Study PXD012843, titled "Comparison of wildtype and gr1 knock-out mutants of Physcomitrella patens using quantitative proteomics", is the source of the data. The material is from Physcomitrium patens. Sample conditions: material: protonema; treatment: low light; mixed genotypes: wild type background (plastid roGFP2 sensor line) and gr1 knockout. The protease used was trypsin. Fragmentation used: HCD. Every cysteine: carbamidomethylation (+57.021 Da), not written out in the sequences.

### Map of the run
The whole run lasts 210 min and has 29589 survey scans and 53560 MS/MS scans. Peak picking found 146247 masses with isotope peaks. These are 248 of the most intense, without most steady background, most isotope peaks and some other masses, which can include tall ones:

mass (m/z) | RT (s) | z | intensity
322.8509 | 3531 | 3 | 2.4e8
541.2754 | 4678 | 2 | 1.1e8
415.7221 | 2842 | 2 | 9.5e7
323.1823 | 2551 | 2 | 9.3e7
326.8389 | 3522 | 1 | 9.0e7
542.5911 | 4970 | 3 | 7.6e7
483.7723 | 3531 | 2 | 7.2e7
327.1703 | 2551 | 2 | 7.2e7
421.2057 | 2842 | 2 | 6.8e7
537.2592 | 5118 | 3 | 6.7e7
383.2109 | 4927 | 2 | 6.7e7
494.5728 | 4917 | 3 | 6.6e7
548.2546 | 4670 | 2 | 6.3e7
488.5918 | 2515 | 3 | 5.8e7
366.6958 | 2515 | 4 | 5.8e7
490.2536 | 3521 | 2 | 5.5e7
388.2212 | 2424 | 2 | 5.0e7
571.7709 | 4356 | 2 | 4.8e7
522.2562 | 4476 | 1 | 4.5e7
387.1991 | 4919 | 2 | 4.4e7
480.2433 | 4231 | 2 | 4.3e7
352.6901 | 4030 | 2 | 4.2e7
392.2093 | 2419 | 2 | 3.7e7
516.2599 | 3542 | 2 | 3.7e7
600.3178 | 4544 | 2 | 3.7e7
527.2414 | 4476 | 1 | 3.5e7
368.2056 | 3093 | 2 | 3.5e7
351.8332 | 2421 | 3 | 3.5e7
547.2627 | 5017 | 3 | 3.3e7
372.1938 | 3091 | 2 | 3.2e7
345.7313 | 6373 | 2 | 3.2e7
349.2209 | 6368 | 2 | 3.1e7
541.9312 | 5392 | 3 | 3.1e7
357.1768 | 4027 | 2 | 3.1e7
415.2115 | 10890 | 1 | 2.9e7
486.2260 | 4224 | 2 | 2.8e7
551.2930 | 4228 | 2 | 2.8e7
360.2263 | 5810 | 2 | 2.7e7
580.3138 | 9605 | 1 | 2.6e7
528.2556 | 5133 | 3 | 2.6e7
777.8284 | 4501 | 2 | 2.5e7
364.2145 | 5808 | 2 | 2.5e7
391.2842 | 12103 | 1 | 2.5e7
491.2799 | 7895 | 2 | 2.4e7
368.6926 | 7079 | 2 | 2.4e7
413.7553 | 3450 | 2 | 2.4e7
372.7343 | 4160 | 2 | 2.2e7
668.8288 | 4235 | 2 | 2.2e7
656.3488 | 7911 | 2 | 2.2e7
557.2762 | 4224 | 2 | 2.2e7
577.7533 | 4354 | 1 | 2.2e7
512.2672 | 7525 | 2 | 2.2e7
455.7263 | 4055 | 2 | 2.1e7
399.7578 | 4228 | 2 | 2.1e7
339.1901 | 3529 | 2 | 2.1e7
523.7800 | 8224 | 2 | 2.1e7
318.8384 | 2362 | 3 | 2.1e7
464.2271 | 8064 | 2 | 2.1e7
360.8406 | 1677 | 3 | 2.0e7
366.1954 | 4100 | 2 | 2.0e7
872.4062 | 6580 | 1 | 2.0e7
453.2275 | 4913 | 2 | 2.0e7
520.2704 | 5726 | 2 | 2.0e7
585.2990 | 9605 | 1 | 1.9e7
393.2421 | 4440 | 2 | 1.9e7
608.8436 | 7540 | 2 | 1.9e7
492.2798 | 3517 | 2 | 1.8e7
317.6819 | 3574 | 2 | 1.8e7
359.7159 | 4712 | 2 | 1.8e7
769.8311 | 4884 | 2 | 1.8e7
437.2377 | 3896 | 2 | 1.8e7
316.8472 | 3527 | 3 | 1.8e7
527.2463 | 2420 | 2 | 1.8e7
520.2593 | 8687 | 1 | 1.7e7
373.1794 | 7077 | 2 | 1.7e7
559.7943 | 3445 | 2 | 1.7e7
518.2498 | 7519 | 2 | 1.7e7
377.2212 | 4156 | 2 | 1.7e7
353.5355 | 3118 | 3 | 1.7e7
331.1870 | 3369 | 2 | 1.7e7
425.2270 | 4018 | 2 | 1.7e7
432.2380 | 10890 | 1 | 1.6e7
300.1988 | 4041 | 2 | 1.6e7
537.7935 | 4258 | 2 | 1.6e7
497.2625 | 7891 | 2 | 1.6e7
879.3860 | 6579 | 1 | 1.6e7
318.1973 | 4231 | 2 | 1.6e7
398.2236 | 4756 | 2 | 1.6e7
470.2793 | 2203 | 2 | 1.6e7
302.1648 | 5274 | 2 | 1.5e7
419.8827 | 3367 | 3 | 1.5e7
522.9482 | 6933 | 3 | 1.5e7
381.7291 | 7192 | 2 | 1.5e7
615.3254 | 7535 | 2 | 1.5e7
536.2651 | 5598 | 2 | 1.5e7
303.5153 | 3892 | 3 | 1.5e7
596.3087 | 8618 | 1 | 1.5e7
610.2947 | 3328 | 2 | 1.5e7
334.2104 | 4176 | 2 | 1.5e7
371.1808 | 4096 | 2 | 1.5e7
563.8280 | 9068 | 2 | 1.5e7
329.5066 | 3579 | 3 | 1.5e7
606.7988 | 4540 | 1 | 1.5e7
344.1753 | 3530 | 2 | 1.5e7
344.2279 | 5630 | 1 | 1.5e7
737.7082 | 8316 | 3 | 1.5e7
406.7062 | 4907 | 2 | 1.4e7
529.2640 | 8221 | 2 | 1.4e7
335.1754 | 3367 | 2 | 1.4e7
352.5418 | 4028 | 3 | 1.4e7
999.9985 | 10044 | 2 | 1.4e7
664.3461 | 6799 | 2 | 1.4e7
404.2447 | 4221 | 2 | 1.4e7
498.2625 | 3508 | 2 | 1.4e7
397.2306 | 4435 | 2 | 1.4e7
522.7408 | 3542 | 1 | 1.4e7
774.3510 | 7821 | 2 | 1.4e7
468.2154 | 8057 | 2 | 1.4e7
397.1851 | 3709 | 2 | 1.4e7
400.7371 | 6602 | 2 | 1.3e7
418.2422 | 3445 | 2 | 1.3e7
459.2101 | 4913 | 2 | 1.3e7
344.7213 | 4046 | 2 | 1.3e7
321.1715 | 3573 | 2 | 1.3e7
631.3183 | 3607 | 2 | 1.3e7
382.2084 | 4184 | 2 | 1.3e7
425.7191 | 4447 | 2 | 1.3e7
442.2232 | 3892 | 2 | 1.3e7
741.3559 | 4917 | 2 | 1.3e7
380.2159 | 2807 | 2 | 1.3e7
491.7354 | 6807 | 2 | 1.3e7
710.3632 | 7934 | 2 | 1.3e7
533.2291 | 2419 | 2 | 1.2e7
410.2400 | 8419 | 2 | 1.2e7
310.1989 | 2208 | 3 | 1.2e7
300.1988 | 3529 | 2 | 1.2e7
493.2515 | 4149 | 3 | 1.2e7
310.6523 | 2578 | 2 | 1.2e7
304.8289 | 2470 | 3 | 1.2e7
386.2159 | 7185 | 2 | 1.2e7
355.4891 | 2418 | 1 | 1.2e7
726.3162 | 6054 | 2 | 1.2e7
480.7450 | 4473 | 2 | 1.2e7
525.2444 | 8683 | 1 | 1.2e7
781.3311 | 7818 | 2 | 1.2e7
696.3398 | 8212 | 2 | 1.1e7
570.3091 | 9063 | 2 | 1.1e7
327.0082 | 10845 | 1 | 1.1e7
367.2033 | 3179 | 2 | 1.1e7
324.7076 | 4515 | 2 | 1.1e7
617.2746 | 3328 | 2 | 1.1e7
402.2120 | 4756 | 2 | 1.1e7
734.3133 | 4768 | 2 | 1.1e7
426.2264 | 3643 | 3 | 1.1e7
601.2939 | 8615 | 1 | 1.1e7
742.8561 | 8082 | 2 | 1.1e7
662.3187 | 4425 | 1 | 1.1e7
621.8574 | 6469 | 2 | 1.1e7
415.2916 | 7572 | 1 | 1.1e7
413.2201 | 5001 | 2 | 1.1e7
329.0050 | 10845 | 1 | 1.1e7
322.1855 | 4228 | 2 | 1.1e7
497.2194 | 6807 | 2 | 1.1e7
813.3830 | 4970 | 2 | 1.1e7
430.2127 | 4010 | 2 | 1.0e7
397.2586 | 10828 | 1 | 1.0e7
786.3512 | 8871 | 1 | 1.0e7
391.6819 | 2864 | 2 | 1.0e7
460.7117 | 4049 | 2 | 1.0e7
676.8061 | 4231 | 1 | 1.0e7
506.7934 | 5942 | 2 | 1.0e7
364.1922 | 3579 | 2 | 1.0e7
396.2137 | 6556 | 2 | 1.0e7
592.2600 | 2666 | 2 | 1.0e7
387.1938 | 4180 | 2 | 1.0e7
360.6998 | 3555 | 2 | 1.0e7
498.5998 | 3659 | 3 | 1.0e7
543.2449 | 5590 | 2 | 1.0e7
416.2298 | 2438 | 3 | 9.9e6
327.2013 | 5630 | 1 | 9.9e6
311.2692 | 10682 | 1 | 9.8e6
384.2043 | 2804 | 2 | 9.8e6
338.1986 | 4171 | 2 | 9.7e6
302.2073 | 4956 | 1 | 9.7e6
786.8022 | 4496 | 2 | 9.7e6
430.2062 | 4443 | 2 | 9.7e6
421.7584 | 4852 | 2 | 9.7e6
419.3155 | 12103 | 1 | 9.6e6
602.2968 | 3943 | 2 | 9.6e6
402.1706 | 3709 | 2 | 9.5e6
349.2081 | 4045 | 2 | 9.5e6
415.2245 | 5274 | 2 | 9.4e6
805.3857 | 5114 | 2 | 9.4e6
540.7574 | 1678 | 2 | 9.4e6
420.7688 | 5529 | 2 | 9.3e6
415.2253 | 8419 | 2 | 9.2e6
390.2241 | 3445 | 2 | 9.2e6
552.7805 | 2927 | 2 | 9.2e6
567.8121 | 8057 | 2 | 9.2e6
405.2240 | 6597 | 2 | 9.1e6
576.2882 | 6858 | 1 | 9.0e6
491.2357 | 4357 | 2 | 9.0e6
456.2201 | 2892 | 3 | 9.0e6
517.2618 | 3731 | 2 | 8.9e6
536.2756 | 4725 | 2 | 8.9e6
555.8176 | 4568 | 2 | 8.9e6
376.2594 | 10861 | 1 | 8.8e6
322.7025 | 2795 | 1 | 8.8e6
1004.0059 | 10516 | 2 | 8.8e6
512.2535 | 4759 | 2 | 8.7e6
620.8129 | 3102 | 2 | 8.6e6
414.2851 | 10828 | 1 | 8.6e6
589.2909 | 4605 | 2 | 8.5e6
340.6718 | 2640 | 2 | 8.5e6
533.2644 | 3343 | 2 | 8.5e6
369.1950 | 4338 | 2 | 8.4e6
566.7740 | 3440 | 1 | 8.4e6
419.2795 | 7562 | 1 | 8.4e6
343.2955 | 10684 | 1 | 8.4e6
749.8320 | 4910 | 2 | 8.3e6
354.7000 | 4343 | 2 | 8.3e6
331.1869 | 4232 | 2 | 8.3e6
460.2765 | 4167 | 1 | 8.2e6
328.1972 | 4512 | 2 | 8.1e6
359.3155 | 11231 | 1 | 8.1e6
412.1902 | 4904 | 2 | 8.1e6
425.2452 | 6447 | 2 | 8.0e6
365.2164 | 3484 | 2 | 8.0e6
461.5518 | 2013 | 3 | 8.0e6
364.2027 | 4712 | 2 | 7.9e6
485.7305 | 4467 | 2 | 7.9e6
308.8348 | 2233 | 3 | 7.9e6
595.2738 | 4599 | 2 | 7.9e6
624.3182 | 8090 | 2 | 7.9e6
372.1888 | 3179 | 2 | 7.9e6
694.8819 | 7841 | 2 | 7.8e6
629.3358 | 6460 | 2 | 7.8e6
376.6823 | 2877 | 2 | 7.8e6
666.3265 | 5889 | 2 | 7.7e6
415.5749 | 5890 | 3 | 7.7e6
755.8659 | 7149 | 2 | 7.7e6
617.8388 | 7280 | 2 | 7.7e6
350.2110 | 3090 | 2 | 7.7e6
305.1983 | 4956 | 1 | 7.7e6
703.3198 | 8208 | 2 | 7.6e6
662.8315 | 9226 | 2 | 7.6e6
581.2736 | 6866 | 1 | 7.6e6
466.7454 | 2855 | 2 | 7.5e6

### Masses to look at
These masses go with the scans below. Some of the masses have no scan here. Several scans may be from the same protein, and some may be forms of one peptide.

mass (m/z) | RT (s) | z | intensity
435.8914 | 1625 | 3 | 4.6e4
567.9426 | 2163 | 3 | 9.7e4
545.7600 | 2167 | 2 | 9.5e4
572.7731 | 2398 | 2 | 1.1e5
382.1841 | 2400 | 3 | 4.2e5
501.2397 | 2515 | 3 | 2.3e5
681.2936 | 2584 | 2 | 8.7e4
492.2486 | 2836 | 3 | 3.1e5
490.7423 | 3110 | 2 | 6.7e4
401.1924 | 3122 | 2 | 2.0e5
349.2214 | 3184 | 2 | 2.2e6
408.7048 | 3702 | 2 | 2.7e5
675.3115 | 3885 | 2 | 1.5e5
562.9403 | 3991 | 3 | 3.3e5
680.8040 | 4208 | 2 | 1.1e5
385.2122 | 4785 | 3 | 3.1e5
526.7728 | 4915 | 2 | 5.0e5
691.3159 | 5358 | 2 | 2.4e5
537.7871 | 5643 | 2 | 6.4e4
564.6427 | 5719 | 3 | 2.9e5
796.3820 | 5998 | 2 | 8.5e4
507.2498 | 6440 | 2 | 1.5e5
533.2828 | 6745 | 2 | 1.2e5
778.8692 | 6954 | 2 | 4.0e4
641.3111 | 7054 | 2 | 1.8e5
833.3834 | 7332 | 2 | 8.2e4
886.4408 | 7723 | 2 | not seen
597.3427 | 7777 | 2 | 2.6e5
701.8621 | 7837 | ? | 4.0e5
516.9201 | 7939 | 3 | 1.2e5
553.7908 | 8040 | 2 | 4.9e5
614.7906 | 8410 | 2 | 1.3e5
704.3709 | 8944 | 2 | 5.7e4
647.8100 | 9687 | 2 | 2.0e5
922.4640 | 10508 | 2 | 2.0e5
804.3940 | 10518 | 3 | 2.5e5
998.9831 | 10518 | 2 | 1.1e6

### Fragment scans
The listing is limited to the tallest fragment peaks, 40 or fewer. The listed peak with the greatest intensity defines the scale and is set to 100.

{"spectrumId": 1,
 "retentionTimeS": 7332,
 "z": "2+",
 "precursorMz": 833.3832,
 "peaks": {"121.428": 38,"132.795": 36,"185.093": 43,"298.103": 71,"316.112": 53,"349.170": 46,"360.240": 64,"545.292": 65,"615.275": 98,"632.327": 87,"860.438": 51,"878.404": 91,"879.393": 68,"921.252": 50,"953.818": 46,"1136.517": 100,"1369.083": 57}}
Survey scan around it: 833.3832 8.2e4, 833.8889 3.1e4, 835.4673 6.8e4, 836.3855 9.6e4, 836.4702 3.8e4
Candidate: EADLTEM[Oxidation]LDSPVSDK 0.90
Assigned peaks:
- int SP, 185.093
- b3-H2O, 298.103
- b3, 316.112
- y3, 349.170
- y5, 545.292
- y6, 632.327
- y8, 860.438
- y10, 1136.517

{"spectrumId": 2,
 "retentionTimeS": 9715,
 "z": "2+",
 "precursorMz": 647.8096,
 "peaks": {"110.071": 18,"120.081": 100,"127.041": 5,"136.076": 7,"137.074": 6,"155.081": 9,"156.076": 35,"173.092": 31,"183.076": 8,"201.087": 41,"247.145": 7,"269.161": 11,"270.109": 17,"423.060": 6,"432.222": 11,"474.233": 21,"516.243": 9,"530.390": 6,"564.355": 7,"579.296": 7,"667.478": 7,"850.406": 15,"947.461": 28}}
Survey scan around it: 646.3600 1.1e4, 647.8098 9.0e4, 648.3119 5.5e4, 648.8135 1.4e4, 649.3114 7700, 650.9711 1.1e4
Candidate: EAFPGDVFYLH 0.99
Assigned peaks:
- immonium H, 110.071
- immonium F, 120.081
- immonium Y, 136.076
- int PG, 155.081
- y1, 156.076
- a2, 173.092
- b2-H2O, 183.076
- b2, 201.087
- int VF, 247.145
- y2, 269.161
- int PGD, 270.109
- y3, 432.222
- y8^2+, 474.233
- int PGDVF, 516.243
- y4, 579.296
- y7, 850.406
- y8, 947.461

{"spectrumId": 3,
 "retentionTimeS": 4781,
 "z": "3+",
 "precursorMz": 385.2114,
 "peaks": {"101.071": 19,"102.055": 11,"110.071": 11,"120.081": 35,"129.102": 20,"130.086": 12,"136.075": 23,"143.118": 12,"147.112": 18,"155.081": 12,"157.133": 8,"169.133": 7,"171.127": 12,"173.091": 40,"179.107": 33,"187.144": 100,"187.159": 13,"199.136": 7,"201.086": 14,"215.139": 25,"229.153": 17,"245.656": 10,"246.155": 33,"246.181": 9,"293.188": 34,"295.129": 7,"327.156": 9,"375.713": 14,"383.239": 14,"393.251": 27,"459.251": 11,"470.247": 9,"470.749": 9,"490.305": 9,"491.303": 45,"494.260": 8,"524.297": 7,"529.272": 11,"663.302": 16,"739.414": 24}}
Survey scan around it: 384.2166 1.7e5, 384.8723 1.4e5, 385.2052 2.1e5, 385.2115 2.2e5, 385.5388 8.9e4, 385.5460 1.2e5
Candidate: TLAEDLQHVK 0.99
Assigned peaks:
- immonium Q, 101.071
- immonium E, 102.055
- immonium H, 110.071
- y1-H2O, 129.102
- y1-NH3, 130.086
- y1, 147.112
- a2, 187.144
- b2, 215.139
- y2-NH3, 229.153
- y2, 246.181
- y3, 383.239
- y8^2+, 470.247
- y8^2+ M+1, 470.749
- y6, 739.414

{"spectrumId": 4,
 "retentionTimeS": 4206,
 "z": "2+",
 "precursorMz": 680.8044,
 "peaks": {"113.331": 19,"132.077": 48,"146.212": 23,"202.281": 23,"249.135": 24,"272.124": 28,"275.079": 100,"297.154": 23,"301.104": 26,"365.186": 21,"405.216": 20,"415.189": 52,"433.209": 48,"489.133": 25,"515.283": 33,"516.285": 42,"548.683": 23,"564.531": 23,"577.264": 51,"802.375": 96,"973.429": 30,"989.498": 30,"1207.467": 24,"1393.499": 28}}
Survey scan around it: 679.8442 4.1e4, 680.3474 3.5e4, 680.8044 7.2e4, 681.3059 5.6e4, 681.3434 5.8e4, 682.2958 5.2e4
Candidate: NCIGNPGAPDSMK 0.90
Assigned peaks:
- b2, 275.079
- y3, 365.186
- y5, 577.264
- y8, 802.375
- y10, 973.429

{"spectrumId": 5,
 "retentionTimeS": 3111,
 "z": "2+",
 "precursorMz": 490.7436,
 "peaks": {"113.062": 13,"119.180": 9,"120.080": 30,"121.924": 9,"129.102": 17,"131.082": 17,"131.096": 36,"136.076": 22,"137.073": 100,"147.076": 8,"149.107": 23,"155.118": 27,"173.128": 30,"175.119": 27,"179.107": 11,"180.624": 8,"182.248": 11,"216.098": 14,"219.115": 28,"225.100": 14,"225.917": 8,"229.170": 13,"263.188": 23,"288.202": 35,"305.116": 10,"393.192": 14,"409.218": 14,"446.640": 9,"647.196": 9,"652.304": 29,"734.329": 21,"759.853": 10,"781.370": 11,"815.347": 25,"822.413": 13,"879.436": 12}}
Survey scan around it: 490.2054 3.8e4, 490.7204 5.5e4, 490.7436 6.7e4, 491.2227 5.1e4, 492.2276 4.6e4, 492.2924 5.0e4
Candidate: TGGINEYAR 0.99
Assigned peaks:
- a2, 131.082
- immonium Y, 136.076
- y1, 175.119
- b3, 216.098
- y3, 409.218
- y5, 652.304
- y7, 822.413
- y8, 879.436

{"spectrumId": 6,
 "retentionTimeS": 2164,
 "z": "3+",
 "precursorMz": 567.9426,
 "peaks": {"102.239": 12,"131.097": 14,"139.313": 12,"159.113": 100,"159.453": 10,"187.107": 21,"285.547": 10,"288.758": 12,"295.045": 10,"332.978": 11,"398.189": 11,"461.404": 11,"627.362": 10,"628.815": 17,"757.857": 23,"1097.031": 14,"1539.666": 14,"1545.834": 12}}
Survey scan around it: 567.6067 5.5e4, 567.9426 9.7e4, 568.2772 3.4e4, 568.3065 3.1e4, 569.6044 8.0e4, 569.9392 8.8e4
Candidate: SVEESANTHLNDKEK with an M+1 precursor 0.60
Assigned peaks:
- a2, 159.113
- b2, 187.107
- y11^2+, 628.815
- y13^2+, 757.857

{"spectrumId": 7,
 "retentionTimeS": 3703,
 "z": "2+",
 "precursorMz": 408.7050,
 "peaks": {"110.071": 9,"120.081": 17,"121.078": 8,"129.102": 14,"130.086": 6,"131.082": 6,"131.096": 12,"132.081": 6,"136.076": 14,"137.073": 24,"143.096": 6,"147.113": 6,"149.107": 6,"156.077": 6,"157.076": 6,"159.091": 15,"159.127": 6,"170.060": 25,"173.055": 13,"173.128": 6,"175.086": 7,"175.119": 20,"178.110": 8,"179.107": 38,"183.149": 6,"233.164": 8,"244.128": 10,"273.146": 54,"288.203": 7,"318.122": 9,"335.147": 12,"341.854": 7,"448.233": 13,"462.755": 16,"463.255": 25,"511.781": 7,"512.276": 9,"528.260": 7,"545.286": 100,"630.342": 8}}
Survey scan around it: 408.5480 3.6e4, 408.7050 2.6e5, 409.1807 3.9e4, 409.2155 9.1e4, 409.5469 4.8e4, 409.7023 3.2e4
Candidate: DGVPICR 0.99
Assigned peaks:
- b2, 173.055
- y1, 175.119
- a3, 244.128
- y4^2+, 273.146
- y2-NH3, 318.122
- y2, 335.147
- y3, 448.233
- y4-NH3, 528.260
- y4, 545.286

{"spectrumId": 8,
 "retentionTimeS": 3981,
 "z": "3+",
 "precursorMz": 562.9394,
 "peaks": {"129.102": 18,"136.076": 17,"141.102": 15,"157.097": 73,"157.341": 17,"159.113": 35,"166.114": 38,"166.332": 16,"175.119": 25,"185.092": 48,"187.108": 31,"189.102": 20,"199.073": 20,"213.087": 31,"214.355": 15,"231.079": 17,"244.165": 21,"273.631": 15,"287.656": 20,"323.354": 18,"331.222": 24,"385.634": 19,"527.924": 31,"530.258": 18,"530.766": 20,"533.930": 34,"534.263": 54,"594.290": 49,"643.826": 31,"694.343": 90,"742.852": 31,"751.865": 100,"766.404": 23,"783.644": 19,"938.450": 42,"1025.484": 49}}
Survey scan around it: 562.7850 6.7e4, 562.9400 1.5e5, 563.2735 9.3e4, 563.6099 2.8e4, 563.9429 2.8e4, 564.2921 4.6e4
Candidate: SPDTVQEIQDQDRR 0.99
Assigned peaks:
- a2, 157.097
- y2^2+, 166.114
- y1, 175.119
- b2, 185.092
- int PD, 213.087
- y4^2+, 287.656
- y2, 331.222
- y8^2+, 530.258
- y13^3+, 533.930
- y13^3+ M+1, 534.263
- y9^2+, 594.290
- y10^2+, 643.826
- y11^2+, 694.343
- y12-H2O^2+, 742.852
- y12^2+, 751.865

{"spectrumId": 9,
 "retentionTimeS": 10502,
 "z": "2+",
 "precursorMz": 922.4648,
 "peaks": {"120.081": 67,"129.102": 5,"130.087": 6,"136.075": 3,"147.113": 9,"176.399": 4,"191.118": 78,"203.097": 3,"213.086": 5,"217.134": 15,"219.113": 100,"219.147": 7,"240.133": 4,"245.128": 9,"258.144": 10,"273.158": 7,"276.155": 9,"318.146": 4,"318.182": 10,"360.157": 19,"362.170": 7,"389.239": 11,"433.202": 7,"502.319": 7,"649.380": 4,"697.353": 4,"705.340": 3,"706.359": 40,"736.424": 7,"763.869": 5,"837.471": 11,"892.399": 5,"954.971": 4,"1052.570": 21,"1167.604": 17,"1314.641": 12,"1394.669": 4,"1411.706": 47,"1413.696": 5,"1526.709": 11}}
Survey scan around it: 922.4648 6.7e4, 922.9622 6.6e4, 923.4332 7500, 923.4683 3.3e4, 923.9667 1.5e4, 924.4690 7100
Candidate: AFVDPFDSQTSFLLEK 0.99
Assigned peaks:
- immonium F, 120.081
- y1-H2O, 129.102
- y1-NH3, 130.087
- y1, 147.113
- a2, 191.118
- int DP, 213.086
- int PF-CO, 217.134
- b2, 219.113
- int PF, 245.128
- y2-H2O, 258.144
- y2, 276.155
- b3, 318.182
- int DPF, 360.157
- int FVD, 362.170
- y3, 389.239
- b4, 433.202
- y4, 502.319
- y12-H2O^2+, 697.353
- y12^2+, 706.359
- y6, 736.424
- y13^2+, 763.869
- y7, 837.471
- y9, 1052.570
- y10, 1167.604
- y11, 1314.641
- y12-NH3, 1394.669
- y12, 1411.706

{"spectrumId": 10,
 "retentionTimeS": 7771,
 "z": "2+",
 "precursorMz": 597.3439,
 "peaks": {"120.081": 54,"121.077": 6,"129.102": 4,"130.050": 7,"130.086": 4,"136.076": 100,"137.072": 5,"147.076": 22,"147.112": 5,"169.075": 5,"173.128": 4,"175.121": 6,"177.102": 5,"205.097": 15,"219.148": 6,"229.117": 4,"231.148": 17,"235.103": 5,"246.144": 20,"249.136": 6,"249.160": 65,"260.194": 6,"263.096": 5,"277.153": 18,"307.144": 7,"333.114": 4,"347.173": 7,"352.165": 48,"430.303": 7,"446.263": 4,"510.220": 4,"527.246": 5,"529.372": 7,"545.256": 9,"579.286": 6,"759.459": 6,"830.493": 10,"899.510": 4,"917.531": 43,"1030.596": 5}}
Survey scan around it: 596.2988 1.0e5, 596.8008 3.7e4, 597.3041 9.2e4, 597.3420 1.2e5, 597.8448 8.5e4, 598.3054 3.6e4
Candidate: YLSATEVGILK 0.99
Assigned peaks:
- y1-H2O, 129.102
- y1-NH3, 130.086
- immonium Y, 136.076
- y1, 147.112
- int EV, 229.117
- a2, 249.160
- y2, 260.194
- b2, 277.153
- y4, 430.303
- y5, 529.372
- y7, 759.459
- y8, 830.493
- y9-H2O, 899.510
- y9, 917.531
- y10, 1030.596

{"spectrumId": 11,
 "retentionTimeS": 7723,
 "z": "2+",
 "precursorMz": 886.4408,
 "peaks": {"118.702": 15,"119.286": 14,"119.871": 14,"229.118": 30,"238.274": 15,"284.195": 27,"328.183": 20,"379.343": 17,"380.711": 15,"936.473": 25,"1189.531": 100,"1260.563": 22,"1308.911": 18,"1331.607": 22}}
Candidate: VEVIAAPEDSDTADALR 0.90
Assigned peaks:
- b2, 229.118
- int VIA, 284.195
- b3, 328.183
- y11, 1189.531
- y12, 1260.563
- y13, 1331.607

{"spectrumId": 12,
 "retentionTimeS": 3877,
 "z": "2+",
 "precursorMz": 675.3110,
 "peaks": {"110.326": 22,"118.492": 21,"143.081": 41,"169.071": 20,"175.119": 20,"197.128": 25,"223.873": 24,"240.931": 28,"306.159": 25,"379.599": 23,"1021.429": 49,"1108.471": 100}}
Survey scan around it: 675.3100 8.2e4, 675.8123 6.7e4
Candidate: AAVSGDNNDSIMR 0.90
Assigned peaks:
- b2, 143.081
- y1, 175.119
- y2, 306.159
- y9, 1021.429
- y10, 1108.471

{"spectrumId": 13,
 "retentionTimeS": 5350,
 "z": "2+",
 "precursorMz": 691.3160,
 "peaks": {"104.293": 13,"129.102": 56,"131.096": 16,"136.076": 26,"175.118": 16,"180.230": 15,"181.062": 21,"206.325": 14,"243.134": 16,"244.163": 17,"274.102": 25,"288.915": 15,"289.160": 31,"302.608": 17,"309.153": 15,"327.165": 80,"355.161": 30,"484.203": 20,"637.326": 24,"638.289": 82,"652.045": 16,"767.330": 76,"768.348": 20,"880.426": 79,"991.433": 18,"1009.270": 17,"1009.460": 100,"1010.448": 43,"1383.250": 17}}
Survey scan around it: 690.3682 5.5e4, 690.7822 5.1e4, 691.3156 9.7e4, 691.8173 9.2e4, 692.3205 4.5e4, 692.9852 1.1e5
Candidate: ESGVELEGYENR 0.99
Assigned peaks:
- immonium Y, 136.076
- y1, 175.118
- int EL, 243.134
- b3, 274.102
- y2, 289.160
- b4-H2O, 355.161
- b5-H2O, 484.203
- y5, 638.289
- y6, 767.330
- y7, 880.426
- y8-H2O, 991.433
- y8, 1009.460

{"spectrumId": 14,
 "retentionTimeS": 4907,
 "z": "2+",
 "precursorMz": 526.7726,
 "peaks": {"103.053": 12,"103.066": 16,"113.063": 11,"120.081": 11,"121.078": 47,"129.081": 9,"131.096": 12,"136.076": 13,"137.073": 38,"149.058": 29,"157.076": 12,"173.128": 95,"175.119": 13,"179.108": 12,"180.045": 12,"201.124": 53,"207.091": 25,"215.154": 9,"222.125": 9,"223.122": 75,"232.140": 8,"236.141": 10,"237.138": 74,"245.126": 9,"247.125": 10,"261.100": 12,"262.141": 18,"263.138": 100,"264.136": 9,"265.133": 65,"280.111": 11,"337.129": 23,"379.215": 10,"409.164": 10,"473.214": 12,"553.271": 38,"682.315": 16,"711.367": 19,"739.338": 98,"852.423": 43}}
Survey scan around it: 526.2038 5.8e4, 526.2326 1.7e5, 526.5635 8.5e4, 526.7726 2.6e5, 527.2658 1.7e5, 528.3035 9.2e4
Candidate: SLIGEGSYAR 0.99
Assigned peaks:
- immonium Y, 136.076
- a2, 173.128
- y1, 175.119
- b2, 201.124
- y5, 553.271
- y6, 682.315
- y7, 739.338
- y8, 852.423

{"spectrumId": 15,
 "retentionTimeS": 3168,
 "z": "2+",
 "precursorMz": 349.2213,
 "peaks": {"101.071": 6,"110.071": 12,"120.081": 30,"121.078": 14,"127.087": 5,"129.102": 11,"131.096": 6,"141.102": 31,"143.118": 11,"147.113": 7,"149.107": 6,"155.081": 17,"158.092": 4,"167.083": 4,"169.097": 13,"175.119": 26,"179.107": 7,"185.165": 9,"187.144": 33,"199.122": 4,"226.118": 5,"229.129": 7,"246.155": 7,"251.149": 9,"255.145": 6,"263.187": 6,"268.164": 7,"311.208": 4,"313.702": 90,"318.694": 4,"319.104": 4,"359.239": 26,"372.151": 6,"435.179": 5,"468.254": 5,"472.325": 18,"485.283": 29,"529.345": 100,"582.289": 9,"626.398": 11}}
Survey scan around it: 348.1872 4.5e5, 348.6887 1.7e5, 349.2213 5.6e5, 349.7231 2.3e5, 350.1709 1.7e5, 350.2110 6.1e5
Candidate: APGIIAR 0.99
Assigned peaks:
- int PG-CO, 127.087
- a2, 141.102
- int PG, 155.081
- y1-NH3, 158.092
- b2, 169.097
- y1, 175.119
- b3, 226.118
- y2-NH3, 229.129
- y2, 246.155
- int PGI, 268.164
- y6^2+, 313.702
- y3, 359.239
- y4, 472.325
- y5, 529.345
- y6, 626.398

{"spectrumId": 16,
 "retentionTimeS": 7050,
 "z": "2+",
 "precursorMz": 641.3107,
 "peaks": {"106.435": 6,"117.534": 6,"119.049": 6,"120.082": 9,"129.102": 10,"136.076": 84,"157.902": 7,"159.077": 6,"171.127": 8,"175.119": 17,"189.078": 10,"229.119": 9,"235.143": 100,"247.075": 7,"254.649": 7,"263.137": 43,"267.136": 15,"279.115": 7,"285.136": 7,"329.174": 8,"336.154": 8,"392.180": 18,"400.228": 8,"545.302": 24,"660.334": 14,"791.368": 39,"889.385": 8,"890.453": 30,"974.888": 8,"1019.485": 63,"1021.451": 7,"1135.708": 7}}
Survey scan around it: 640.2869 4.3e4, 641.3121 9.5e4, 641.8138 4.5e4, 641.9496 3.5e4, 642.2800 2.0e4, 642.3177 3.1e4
Candidate: YVEVMDLQER 0.99
Assigned peaks:
- immonium Y, 136.076
- y1, 175.119
- int VE, 229.119
- a2, 235.143
- int MD, 247.075
- b2, 263.137
- b3, 392.180
- y4, 545.302
- y5, 660.334
- y6, 791.368
- y7, 890.453
- y8, 1019.485

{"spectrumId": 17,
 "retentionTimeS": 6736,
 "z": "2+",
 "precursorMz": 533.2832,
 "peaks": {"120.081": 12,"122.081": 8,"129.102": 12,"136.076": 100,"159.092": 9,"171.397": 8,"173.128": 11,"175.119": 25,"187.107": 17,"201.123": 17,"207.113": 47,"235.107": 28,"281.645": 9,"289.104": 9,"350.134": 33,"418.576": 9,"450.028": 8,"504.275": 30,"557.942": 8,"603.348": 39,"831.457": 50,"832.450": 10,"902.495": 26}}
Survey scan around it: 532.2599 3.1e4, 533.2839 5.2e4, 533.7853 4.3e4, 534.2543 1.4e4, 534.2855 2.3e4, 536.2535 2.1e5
Candidate: YADIVTLDR 0.99
Assigned peaks:
- immonium Y, 136.076
- int VT-CO, 173.128
- y1, 175.119
- int VT, 201.123
- a2, 207.113
- b2, 235.107
- b3, 350.134
- y4, 504.275
- y5, 603.348
- y7, 831.457
- y8, 902.495

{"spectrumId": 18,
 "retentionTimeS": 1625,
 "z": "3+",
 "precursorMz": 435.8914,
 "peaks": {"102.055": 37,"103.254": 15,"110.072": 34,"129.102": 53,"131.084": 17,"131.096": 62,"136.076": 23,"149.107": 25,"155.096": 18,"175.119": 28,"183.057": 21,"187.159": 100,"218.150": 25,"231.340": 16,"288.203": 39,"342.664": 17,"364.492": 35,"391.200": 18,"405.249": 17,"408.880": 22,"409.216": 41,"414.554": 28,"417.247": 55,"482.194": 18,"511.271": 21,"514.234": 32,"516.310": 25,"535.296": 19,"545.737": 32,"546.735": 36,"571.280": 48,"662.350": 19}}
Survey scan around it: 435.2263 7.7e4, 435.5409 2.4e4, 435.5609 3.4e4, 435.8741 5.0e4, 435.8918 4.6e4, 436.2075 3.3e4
Candidate: KREDNM[Oxidation]VEIR 0.85
Assigned peaks:
- immonium E, 102.055
- y1, 175.119
- y2, 288.203
- y3, 417.247
- b4-H2O, 511.271
- y4, 516.310

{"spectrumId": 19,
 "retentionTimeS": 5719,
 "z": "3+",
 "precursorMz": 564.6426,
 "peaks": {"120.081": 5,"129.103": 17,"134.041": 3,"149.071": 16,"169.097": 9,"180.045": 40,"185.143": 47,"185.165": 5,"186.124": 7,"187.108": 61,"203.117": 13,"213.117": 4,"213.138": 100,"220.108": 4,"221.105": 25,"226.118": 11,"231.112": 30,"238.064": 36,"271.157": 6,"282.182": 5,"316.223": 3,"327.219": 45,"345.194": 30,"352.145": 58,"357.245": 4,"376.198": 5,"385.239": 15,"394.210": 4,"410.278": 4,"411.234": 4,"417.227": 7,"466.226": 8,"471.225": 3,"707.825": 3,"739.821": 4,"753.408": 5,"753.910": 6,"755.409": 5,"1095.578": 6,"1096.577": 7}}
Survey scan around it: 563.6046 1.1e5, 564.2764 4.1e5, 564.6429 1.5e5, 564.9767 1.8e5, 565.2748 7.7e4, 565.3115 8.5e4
Candidate: GKPQPPFEQSKPALPA 0.60
Assigned peaks:
- immonium F, 120.081
- b2-NH3, 169.097
- b2, 186.124
- y2, 187.108
- y3-H2O, 282.182
- b4-NH3, 394.210
- b4, 411.234
- b14^2+, 753.408
- b14^2+ M+1, 753.910

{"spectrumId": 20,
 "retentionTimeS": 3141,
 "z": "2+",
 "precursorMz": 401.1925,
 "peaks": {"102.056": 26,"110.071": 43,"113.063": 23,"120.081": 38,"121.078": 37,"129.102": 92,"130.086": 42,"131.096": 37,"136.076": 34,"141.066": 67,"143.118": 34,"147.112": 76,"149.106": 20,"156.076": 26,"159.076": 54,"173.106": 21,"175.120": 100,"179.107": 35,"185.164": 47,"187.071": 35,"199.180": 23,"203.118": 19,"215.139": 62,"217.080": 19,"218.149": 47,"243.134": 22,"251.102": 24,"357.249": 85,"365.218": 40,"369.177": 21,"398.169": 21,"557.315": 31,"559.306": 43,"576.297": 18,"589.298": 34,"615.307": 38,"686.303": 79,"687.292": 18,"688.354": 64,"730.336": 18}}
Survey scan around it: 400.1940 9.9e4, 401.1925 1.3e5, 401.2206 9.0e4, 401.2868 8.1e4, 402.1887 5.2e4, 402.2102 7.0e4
Candidate: ADSYFAK 0.85
Assigned peaks:
- immonium F, 120.081
- y1-H2O, 129.102
- y1-NH3, 130.086
- immonium Y, 136.076
- y1, 147.112
- a2, 159.076
- b2, 187.071
- y2, 218.149
- y3, 365.218
- int SYF, 398.169
- y5, 615.307
- y6, 730.336

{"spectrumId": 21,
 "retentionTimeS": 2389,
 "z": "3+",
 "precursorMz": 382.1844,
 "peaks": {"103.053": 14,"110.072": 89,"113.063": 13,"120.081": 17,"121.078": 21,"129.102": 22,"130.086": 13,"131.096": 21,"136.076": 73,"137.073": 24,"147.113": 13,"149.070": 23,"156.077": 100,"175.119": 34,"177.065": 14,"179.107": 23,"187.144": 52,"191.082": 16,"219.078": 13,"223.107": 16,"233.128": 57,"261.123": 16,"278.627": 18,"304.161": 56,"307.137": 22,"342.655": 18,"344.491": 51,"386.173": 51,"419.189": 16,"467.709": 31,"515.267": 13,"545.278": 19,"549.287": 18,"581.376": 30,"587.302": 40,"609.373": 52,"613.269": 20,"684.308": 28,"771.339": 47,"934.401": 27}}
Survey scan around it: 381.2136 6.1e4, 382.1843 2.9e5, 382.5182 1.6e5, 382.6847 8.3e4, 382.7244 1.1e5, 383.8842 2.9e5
Candidate: LPYSAGHDER 0.99
Assigned peaks:
- immonium H, 110.072
- immonium Y, 136.076
- y1, 175.119
- int PY-CO, 233.128
- int PY, 261.123
- y4^2+, 278.627
- y2, 304.161
- y5^2+, 307.137
- y6^2+, 342.655
- y9^3+, 344.491
- y7^2+, 386.173
- y3, 419.189
- y8^2+, 467.709
- y5, 613.269
- y6, 684.308
- y7, 771.339
- y8, 934.401

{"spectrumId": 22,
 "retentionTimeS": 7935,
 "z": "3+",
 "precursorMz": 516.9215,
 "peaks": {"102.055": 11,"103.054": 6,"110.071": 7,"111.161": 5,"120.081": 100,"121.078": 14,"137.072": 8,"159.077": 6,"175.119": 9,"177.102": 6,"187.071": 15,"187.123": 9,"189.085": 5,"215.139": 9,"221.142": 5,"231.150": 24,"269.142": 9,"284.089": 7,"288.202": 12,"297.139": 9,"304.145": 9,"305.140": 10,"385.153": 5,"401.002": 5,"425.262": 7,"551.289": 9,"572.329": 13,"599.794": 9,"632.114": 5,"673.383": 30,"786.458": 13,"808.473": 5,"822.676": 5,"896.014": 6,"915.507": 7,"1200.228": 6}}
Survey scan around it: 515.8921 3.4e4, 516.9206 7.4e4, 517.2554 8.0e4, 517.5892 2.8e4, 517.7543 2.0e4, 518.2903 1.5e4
Candidate: EGFNGEEITFHLR 0.99
Assigned peaks:
- a1, 102.055
- immonium H, 110.071
- immonium F, 120.081
- a2, 159.077
- y1, 175.119
- b2, 187.071
- int IT, 215.139
- y2, 288.202
- y3, 425.262
- y9^2+, 551.289
- y4, 572.329
- y10-NH3^2+, 599.794
- y5, 673.383
- y6, 786.458
- y7, 915.507

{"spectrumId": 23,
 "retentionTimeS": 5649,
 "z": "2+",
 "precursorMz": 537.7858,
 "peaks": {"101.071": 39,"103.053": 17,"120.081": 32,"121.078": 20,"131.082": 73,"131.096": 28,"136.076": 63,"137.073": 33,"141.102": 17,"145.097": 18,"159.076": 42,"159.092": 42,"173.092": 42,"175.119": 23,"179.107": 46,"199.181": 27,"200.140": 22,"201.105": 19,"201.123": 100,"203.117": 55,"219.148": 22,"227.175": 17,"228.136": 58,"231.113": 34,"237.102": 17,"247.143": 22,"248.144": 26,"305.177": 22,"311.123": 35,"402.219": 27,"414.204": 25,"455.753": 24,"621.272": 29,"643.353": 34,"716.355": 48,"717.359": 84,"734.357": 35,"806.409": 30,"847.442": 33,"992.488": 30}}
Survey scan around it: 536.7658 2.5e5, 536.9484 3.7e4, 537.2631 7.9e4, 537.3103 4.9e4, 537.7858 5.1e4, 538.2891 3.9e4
Candidate: INILEEESK 0.90
Assigned peaks:
- a2, 200.140
- b2, 228.136
- y5, 621.272
- y6-H2O, 716.355
- y6, 734.357
- y7, 847.442

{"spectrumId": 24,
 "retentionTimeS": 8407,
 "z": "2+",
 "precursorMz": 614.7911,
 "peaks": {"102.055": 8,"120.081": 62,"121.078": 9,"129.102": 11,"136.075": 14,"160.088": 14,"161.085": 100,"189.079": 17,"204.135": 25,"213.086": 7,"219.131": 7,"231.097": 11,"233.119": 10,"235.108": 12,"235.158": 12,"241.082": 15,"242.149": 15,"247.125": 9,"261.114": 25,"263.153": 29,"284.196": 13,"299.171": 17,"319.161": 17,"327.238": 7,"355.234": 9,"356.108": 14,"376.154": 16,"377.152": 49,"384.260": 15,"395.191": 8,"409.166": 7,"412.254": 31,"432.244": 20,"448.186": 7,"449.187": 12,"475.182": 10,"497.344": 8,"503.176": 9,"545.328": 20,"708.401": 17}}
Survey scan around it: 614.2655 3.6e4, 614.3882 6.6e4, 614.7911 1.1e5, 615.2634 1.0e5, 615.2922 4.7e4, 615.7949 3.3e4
Candidate: EEDFYLLDGK 0.99
Assigned peaks:
- a1, 102.055
- immonium F, 120.081
- y1-H2O, 129.102
- immonium Y, 136.075
- y2, 204.135
- a2, 231.097
- b2-H2O, 241.082
- y3, 319.161
- b3-H2O, 356.108
- y4, 432.244
- b4-H2O, 503.176
- y5, 545.328
- y6, 708.401

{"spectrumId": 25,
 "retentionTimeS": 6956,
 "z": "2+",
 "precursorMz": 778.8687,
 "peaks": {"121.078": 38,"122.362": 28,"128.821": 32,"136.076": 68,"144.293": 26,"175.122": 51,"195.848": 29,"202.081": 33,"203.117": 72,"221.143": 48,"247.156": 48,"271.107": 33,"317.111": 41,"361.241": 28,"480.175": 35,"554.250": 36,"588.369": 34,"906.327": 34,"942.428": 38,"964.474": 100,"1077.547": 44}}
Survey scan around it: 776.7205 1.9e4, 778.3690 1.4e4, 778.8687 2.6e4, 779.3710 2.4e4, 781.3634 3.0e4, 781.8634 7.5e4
Candidate: GGSDYIECSVQITK 0.90
Assigned peaks:
- immonium Y, 136.076
- b3, 202.081
- b4, 317.111
- y3, 361.241
- b5, 480.175
- y5, 588.369
- y8, 964.474
- y9, 1077.547

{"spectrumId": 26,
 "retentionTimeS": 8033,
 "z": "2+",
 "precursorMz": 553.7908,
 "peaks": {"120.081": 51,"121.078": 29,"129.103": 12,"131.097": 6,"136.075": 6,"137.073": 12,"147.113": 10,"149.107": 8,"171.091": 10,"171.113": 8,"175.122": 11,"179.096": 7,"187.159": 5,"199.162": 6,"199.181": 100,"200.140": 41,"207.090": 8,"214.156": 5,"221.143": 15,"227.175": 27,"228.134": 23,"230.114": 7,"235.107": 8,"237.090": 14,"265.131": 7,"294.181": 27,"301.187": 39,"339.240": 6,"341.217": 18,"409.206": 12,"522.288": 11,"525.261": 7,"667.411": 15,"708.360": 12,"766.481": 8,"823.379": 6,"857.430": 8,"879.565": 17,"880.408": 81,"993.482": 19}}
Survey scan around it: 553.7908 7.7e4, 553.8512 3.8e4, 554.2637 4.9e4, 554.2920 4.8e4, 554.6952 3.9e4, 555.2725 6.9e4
Candidate: ILGDGELDFK 0.99
Assigned peaks:
- immonium F, 120.081
- y1-H2O, 129.103
- y1, 147.113
- int LG, 171.113
- a2, 199.181
- b2, 227.175
- y2, 294.181
- y3, 409.206
- y4, 522.288
- y6, 708.360
- y7, 823.379
- y8, 880.408
- y9, 993.482
Probable second peptide in the scan: NILVIGPVPGK/2 at m/z 553.85, with b2 228.134, y3 301.187, b3 341.217, y7 667.411, y8 766.481, y9 879.565

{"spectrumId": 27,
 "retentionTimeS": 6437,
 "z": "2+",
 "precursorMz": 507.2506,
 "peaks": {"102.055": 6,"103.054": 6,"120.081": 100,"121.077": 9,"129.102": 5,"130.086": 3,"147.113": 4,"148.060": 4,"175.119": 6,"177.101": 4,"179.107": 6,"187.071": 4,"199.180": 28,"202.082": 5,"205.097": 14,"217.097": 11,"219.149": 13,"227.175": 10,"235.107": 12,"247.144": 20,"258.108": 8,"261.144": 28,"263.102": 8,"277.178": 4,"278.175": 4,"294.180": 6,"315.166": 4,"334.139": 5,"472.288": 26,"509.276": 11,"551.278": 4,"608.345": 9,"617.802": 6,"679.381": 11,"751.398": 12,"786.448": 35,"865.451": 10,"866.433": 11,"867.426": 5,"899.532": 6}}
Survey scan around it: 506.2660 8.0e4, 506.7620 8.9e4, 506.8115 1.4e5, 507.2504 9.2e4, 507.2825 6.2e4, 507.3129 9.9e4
Candidate: FDSLQEFK 0.99
Assigned peaks:
- immonium E, 102.055
- immonium F, 120.081
- y1-H2O, 129.102
- y1-NH3, 130.086
- y1, 147.113
- a2, 235.107
- b2, 263.102
- y2, 294.180
- y4, 551.278
- y6, 751.398
- y7, 866.433

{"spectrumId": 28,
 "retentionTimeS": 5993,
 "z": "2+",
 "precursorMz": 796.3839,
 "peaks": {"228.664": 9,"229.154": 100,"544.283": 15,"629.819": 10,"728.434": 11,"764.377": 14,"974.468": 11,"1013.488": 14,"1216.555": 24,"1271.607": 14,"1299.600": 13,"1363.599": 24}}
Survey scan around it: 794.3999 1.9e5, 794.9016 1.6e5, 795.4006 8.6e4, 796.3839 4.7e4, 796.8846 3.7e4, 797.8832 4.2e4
Candidate: SGSGVRPGFEGGQM[Oxidation]PL 0.90
Assigned peaks:
- y2, 229.154
- b6, 544.283
- precursor-CH4SO^2+, 764.377
- b10, 974.468
- b11-H2O, 1013.488
- b14-CH4SO, 1299.600
- b14, 1363.599

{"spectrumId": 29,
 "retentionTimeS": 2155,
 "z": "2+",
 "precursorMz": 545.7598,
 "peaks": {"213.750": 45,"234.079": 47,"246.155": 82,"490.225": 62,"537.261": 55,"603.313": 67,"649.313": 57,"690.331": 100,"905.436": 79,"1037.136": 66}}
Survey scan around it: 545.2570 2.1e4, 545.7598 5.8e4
Candidate: QGNTSLDEAR 0.99
Assigned peaks:
- y2, 246.155
- y4, 490.225
- y5, 603.313
- y6, 690.331
- y8, 905.436

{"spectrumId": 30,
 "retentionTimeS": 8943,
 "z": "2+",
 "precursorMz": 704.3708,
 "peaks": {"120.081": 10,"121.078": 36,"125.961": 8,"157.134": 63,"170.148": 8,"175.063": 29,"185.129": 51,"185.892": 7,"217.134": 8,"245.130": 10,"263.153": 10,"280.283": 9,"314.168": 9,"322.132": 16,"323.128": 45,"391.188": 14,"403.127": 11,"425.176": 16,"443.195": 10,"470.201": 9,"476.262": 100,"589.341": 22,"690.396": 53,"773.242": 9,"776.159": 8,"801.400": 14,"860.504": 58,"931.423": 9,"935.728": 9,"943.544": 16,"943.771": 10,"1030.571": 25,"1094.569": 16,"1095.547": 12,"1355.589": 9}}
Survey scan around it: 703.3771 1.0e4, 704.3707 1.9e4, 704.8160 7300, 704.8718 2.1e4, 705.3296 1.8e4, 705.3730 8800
Candidate: ALESM[Oxidation]GLTLPFGR 0.99
Assigned peaks:
- immonium F, 120.081
- a2, 157.134
- b2, 185.129
- int PF-CO, 217.134
- int PF, 245.130
- b3, 314.168
- y4, 476.262
- y5, 589.341
- y6, 690.396
- y8, 860.504
- y9-CH4SO, 943.544
- y10-CH4SO, 1030.571
- y10, 1094.569

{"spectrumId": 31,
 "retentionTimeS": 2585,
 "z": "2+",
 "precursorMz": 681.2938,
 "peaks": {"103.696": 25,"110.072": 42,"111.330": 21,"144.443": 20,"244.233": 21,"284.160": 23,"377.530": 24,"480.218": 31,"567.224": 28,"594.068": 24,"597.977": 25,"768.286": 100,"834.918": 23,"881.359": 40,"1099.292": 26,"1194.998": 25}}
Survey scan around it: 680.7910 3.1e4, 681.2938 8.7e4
Candidate: GAVDHIGCSECR with an M+1 precursor 0.90
Assigned peaks:
- immonium H, 110.072
- b5, 480.218
- y9^2+, 567.224
- y6, 768.286
- y7, 881.359

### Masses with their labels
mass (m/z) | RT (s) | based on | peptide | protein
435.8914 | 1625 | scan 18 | KREDNM[Oxidation]VEIR | Importin subunit alpha (A9THB2)
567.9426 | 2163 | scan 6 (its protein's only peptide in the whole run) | SVEESANTHLNDKEK with an M+1 precursor (uncertain) | Uncharacterized protein (A0A2K1JD43), if the peptide is right (rests on one peptide)
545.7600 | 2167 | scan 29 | QGNTSLDEAR | Malic enzyme (A0A2K1KC11)
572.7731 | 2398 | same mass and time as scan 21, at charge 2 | LPYSAGHDER | Serpin domain-containing protein (A0A2K1JUA8)
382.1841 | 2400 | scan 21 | LPYSAGHDER | Serpin domain-containing protein (A0A2K1JUA8)
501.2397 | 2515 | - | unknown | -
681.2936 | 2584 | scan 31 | GAVDHIGCSECR with an M+1 precursor | Uncharacterized protein (A0A2K1JZF7)
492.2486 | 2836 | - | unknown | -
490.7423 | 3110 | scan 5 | TGGINEYAR | Importin subunit alpha (A9THB2)
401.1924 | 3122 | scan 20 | ADSYFAK | Large ribosomal subunit protein uL15/eL18 domain-containing protein (A0A2K1IIE5)
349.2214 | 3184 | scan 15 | APGIIAR | atp1
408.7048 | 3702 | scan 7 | DGVPICR | glycerophosphodiester phosphodiesterase (A0A2K1L3B1)
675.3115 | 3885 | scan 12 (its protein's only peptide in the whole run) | AAVSGDNNDSIMR | Mitochondrial fission 1 protein (A9SDS1) (rests on one peptide)
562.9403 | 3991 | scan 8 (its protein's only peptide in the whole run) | SPDTVQEIQDQDRR | Bulb-type lectin domain-containing protein (A0A7I4C7P8) (rests on one peptide)
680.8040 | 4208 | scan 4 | NCIGNPGAPDSMK | Uncharacterized protein (A0A2K1JZF7)
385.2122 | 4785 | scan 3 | TLAEDLQHVK | Serpin domain-containing protein (A0A2K1JUA8)
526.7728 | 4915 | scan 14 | SLIGEGSYAR | Protein kinase domain-containing protein (A9SKC1)
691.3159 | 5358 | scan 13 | ESGVELEGYENR | Uncharacterized protein (A0A2K1JZF7)
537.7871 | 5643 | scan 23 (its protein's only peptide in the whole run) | INILEEESK | Uncharacterized protein (A0A2K1JD43) (rests on one peptide)
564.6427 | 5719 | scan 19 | GKPQPPFEQSKPALPA (uncertain) | Importin subunit alpha (A9THB2), if the peptide is right
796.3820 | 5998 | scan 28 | SGSGVRPGFEGGQM[Oxidation]PL | Large ribosomal subunit protein uL15/eL18 domain-containing protein (A0A2K1IIE5)
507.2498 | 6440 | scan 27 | FDSLQEFK | Malic enzyme (A0A2K1KC11)
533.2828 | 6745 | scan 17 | YADIVTLDR | glycerophosphodiester phosphodiesterase (A0A2K1L3B1)
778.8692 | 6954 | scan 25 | GGSDYIECSVQITK | glycerophosphodiester phosphodiesterase (A0A2K1L3B1)
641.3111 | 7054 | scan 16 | YVEVMDLQER | Malic enzyme (A0A2K1KC11)
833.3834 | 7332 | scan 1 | EADLTEM[Oxidation]LDSPVSDK | Serpin domain-containing protein (A0A2K1JUA8)
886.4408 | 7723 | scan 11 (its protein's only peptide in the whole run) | VEVIAAPEDSDTADALR | Translation initiation factor eIF2B subunit gamma (A0A2K1J6L9) (rests on one peptide)
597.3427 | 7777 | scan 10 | YLSATEVGILK | glycerophosphodiester phosphodiesterase (A0A2K1L3B1)
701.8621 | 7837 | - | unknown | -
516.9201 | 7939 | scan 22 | EGFNGEEITFHLR | Uncharacterized protein (A0A2K1JZF7)
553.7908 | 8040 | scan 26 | ILGDGELDFK | Large ribosomal subunit protein uL15/eL18 domain-containing protein (A0A2K1IIE5)
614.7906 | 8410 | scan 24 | EEDFYLLDGK | Serpin domain-containing protein (A0A2K1JUA8)
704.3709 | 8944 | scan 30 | ALESM[Oxidation]GLTLPFGR | Serpin domain-containing protein (A0A2K1JUA8)
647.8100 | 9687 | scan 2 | EAFPGDVFYLH | atp1
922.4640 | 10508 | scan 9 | AFVDPFDSQTSFLLEK | glycerophosphodiester phosphodiesterase (A0A2K1L3B1)
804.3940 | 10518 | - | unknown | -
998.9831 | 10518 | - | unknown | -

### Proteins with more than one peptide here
- Scans 1, 3, 21, 24 and 30: 5 peptides of Serpin domain-containing protein (PHYPA_014885, A0A2K1JUA8). These scans cover residues 240-249, 275-284, 310-319 and 343-370 of its 445 residues.
- Scans 2 and 15: 2 peptides of ATP synthase subunit alpha (atp1, Q1XGA4). These scans cover residues 139-145 and 299-309 of its 518 residues.
- Scans 4, 13, 22 and 31: 4 peptides of Uncharacterized protein (LOC112287634, A0A2K1JZF7). These scans cover residues 177-188, 200-211, 247-259 and 374-386 of its 426 residues.
- Scans 5 and 18: 2 peptides of Importin subunit alpha (LOC112283446, A9THB2). These scans cover residues 28-37 and 456-464 of its 534 residues. Scan 19 may belong here too.
- Scans 7, 9, 10, 17 and 25: 5 peptides of glycerophosphodiester phosphodiesterase (LOC112274734, A0A2K1L3B1). These scans cover residues 207-217, 405-425 and 596-620 of its 779 residues.
- Scans 16, 27 and 29: 3 peptides of Malic enzyme (PHYPA_010488, A0A2K1KC11). These scans cover residues 111-120, 359-368 and 385-392 of its 593 residues.
- Scans 20, 26 and 28: 3 peptides of Large ribosomal subunit protein uL15/eL18 domain-containing protein (LOC112276144, A0A2K1IIE5). These scans cover residues 122-137, 200-209 and 253-259 of its 265 residues.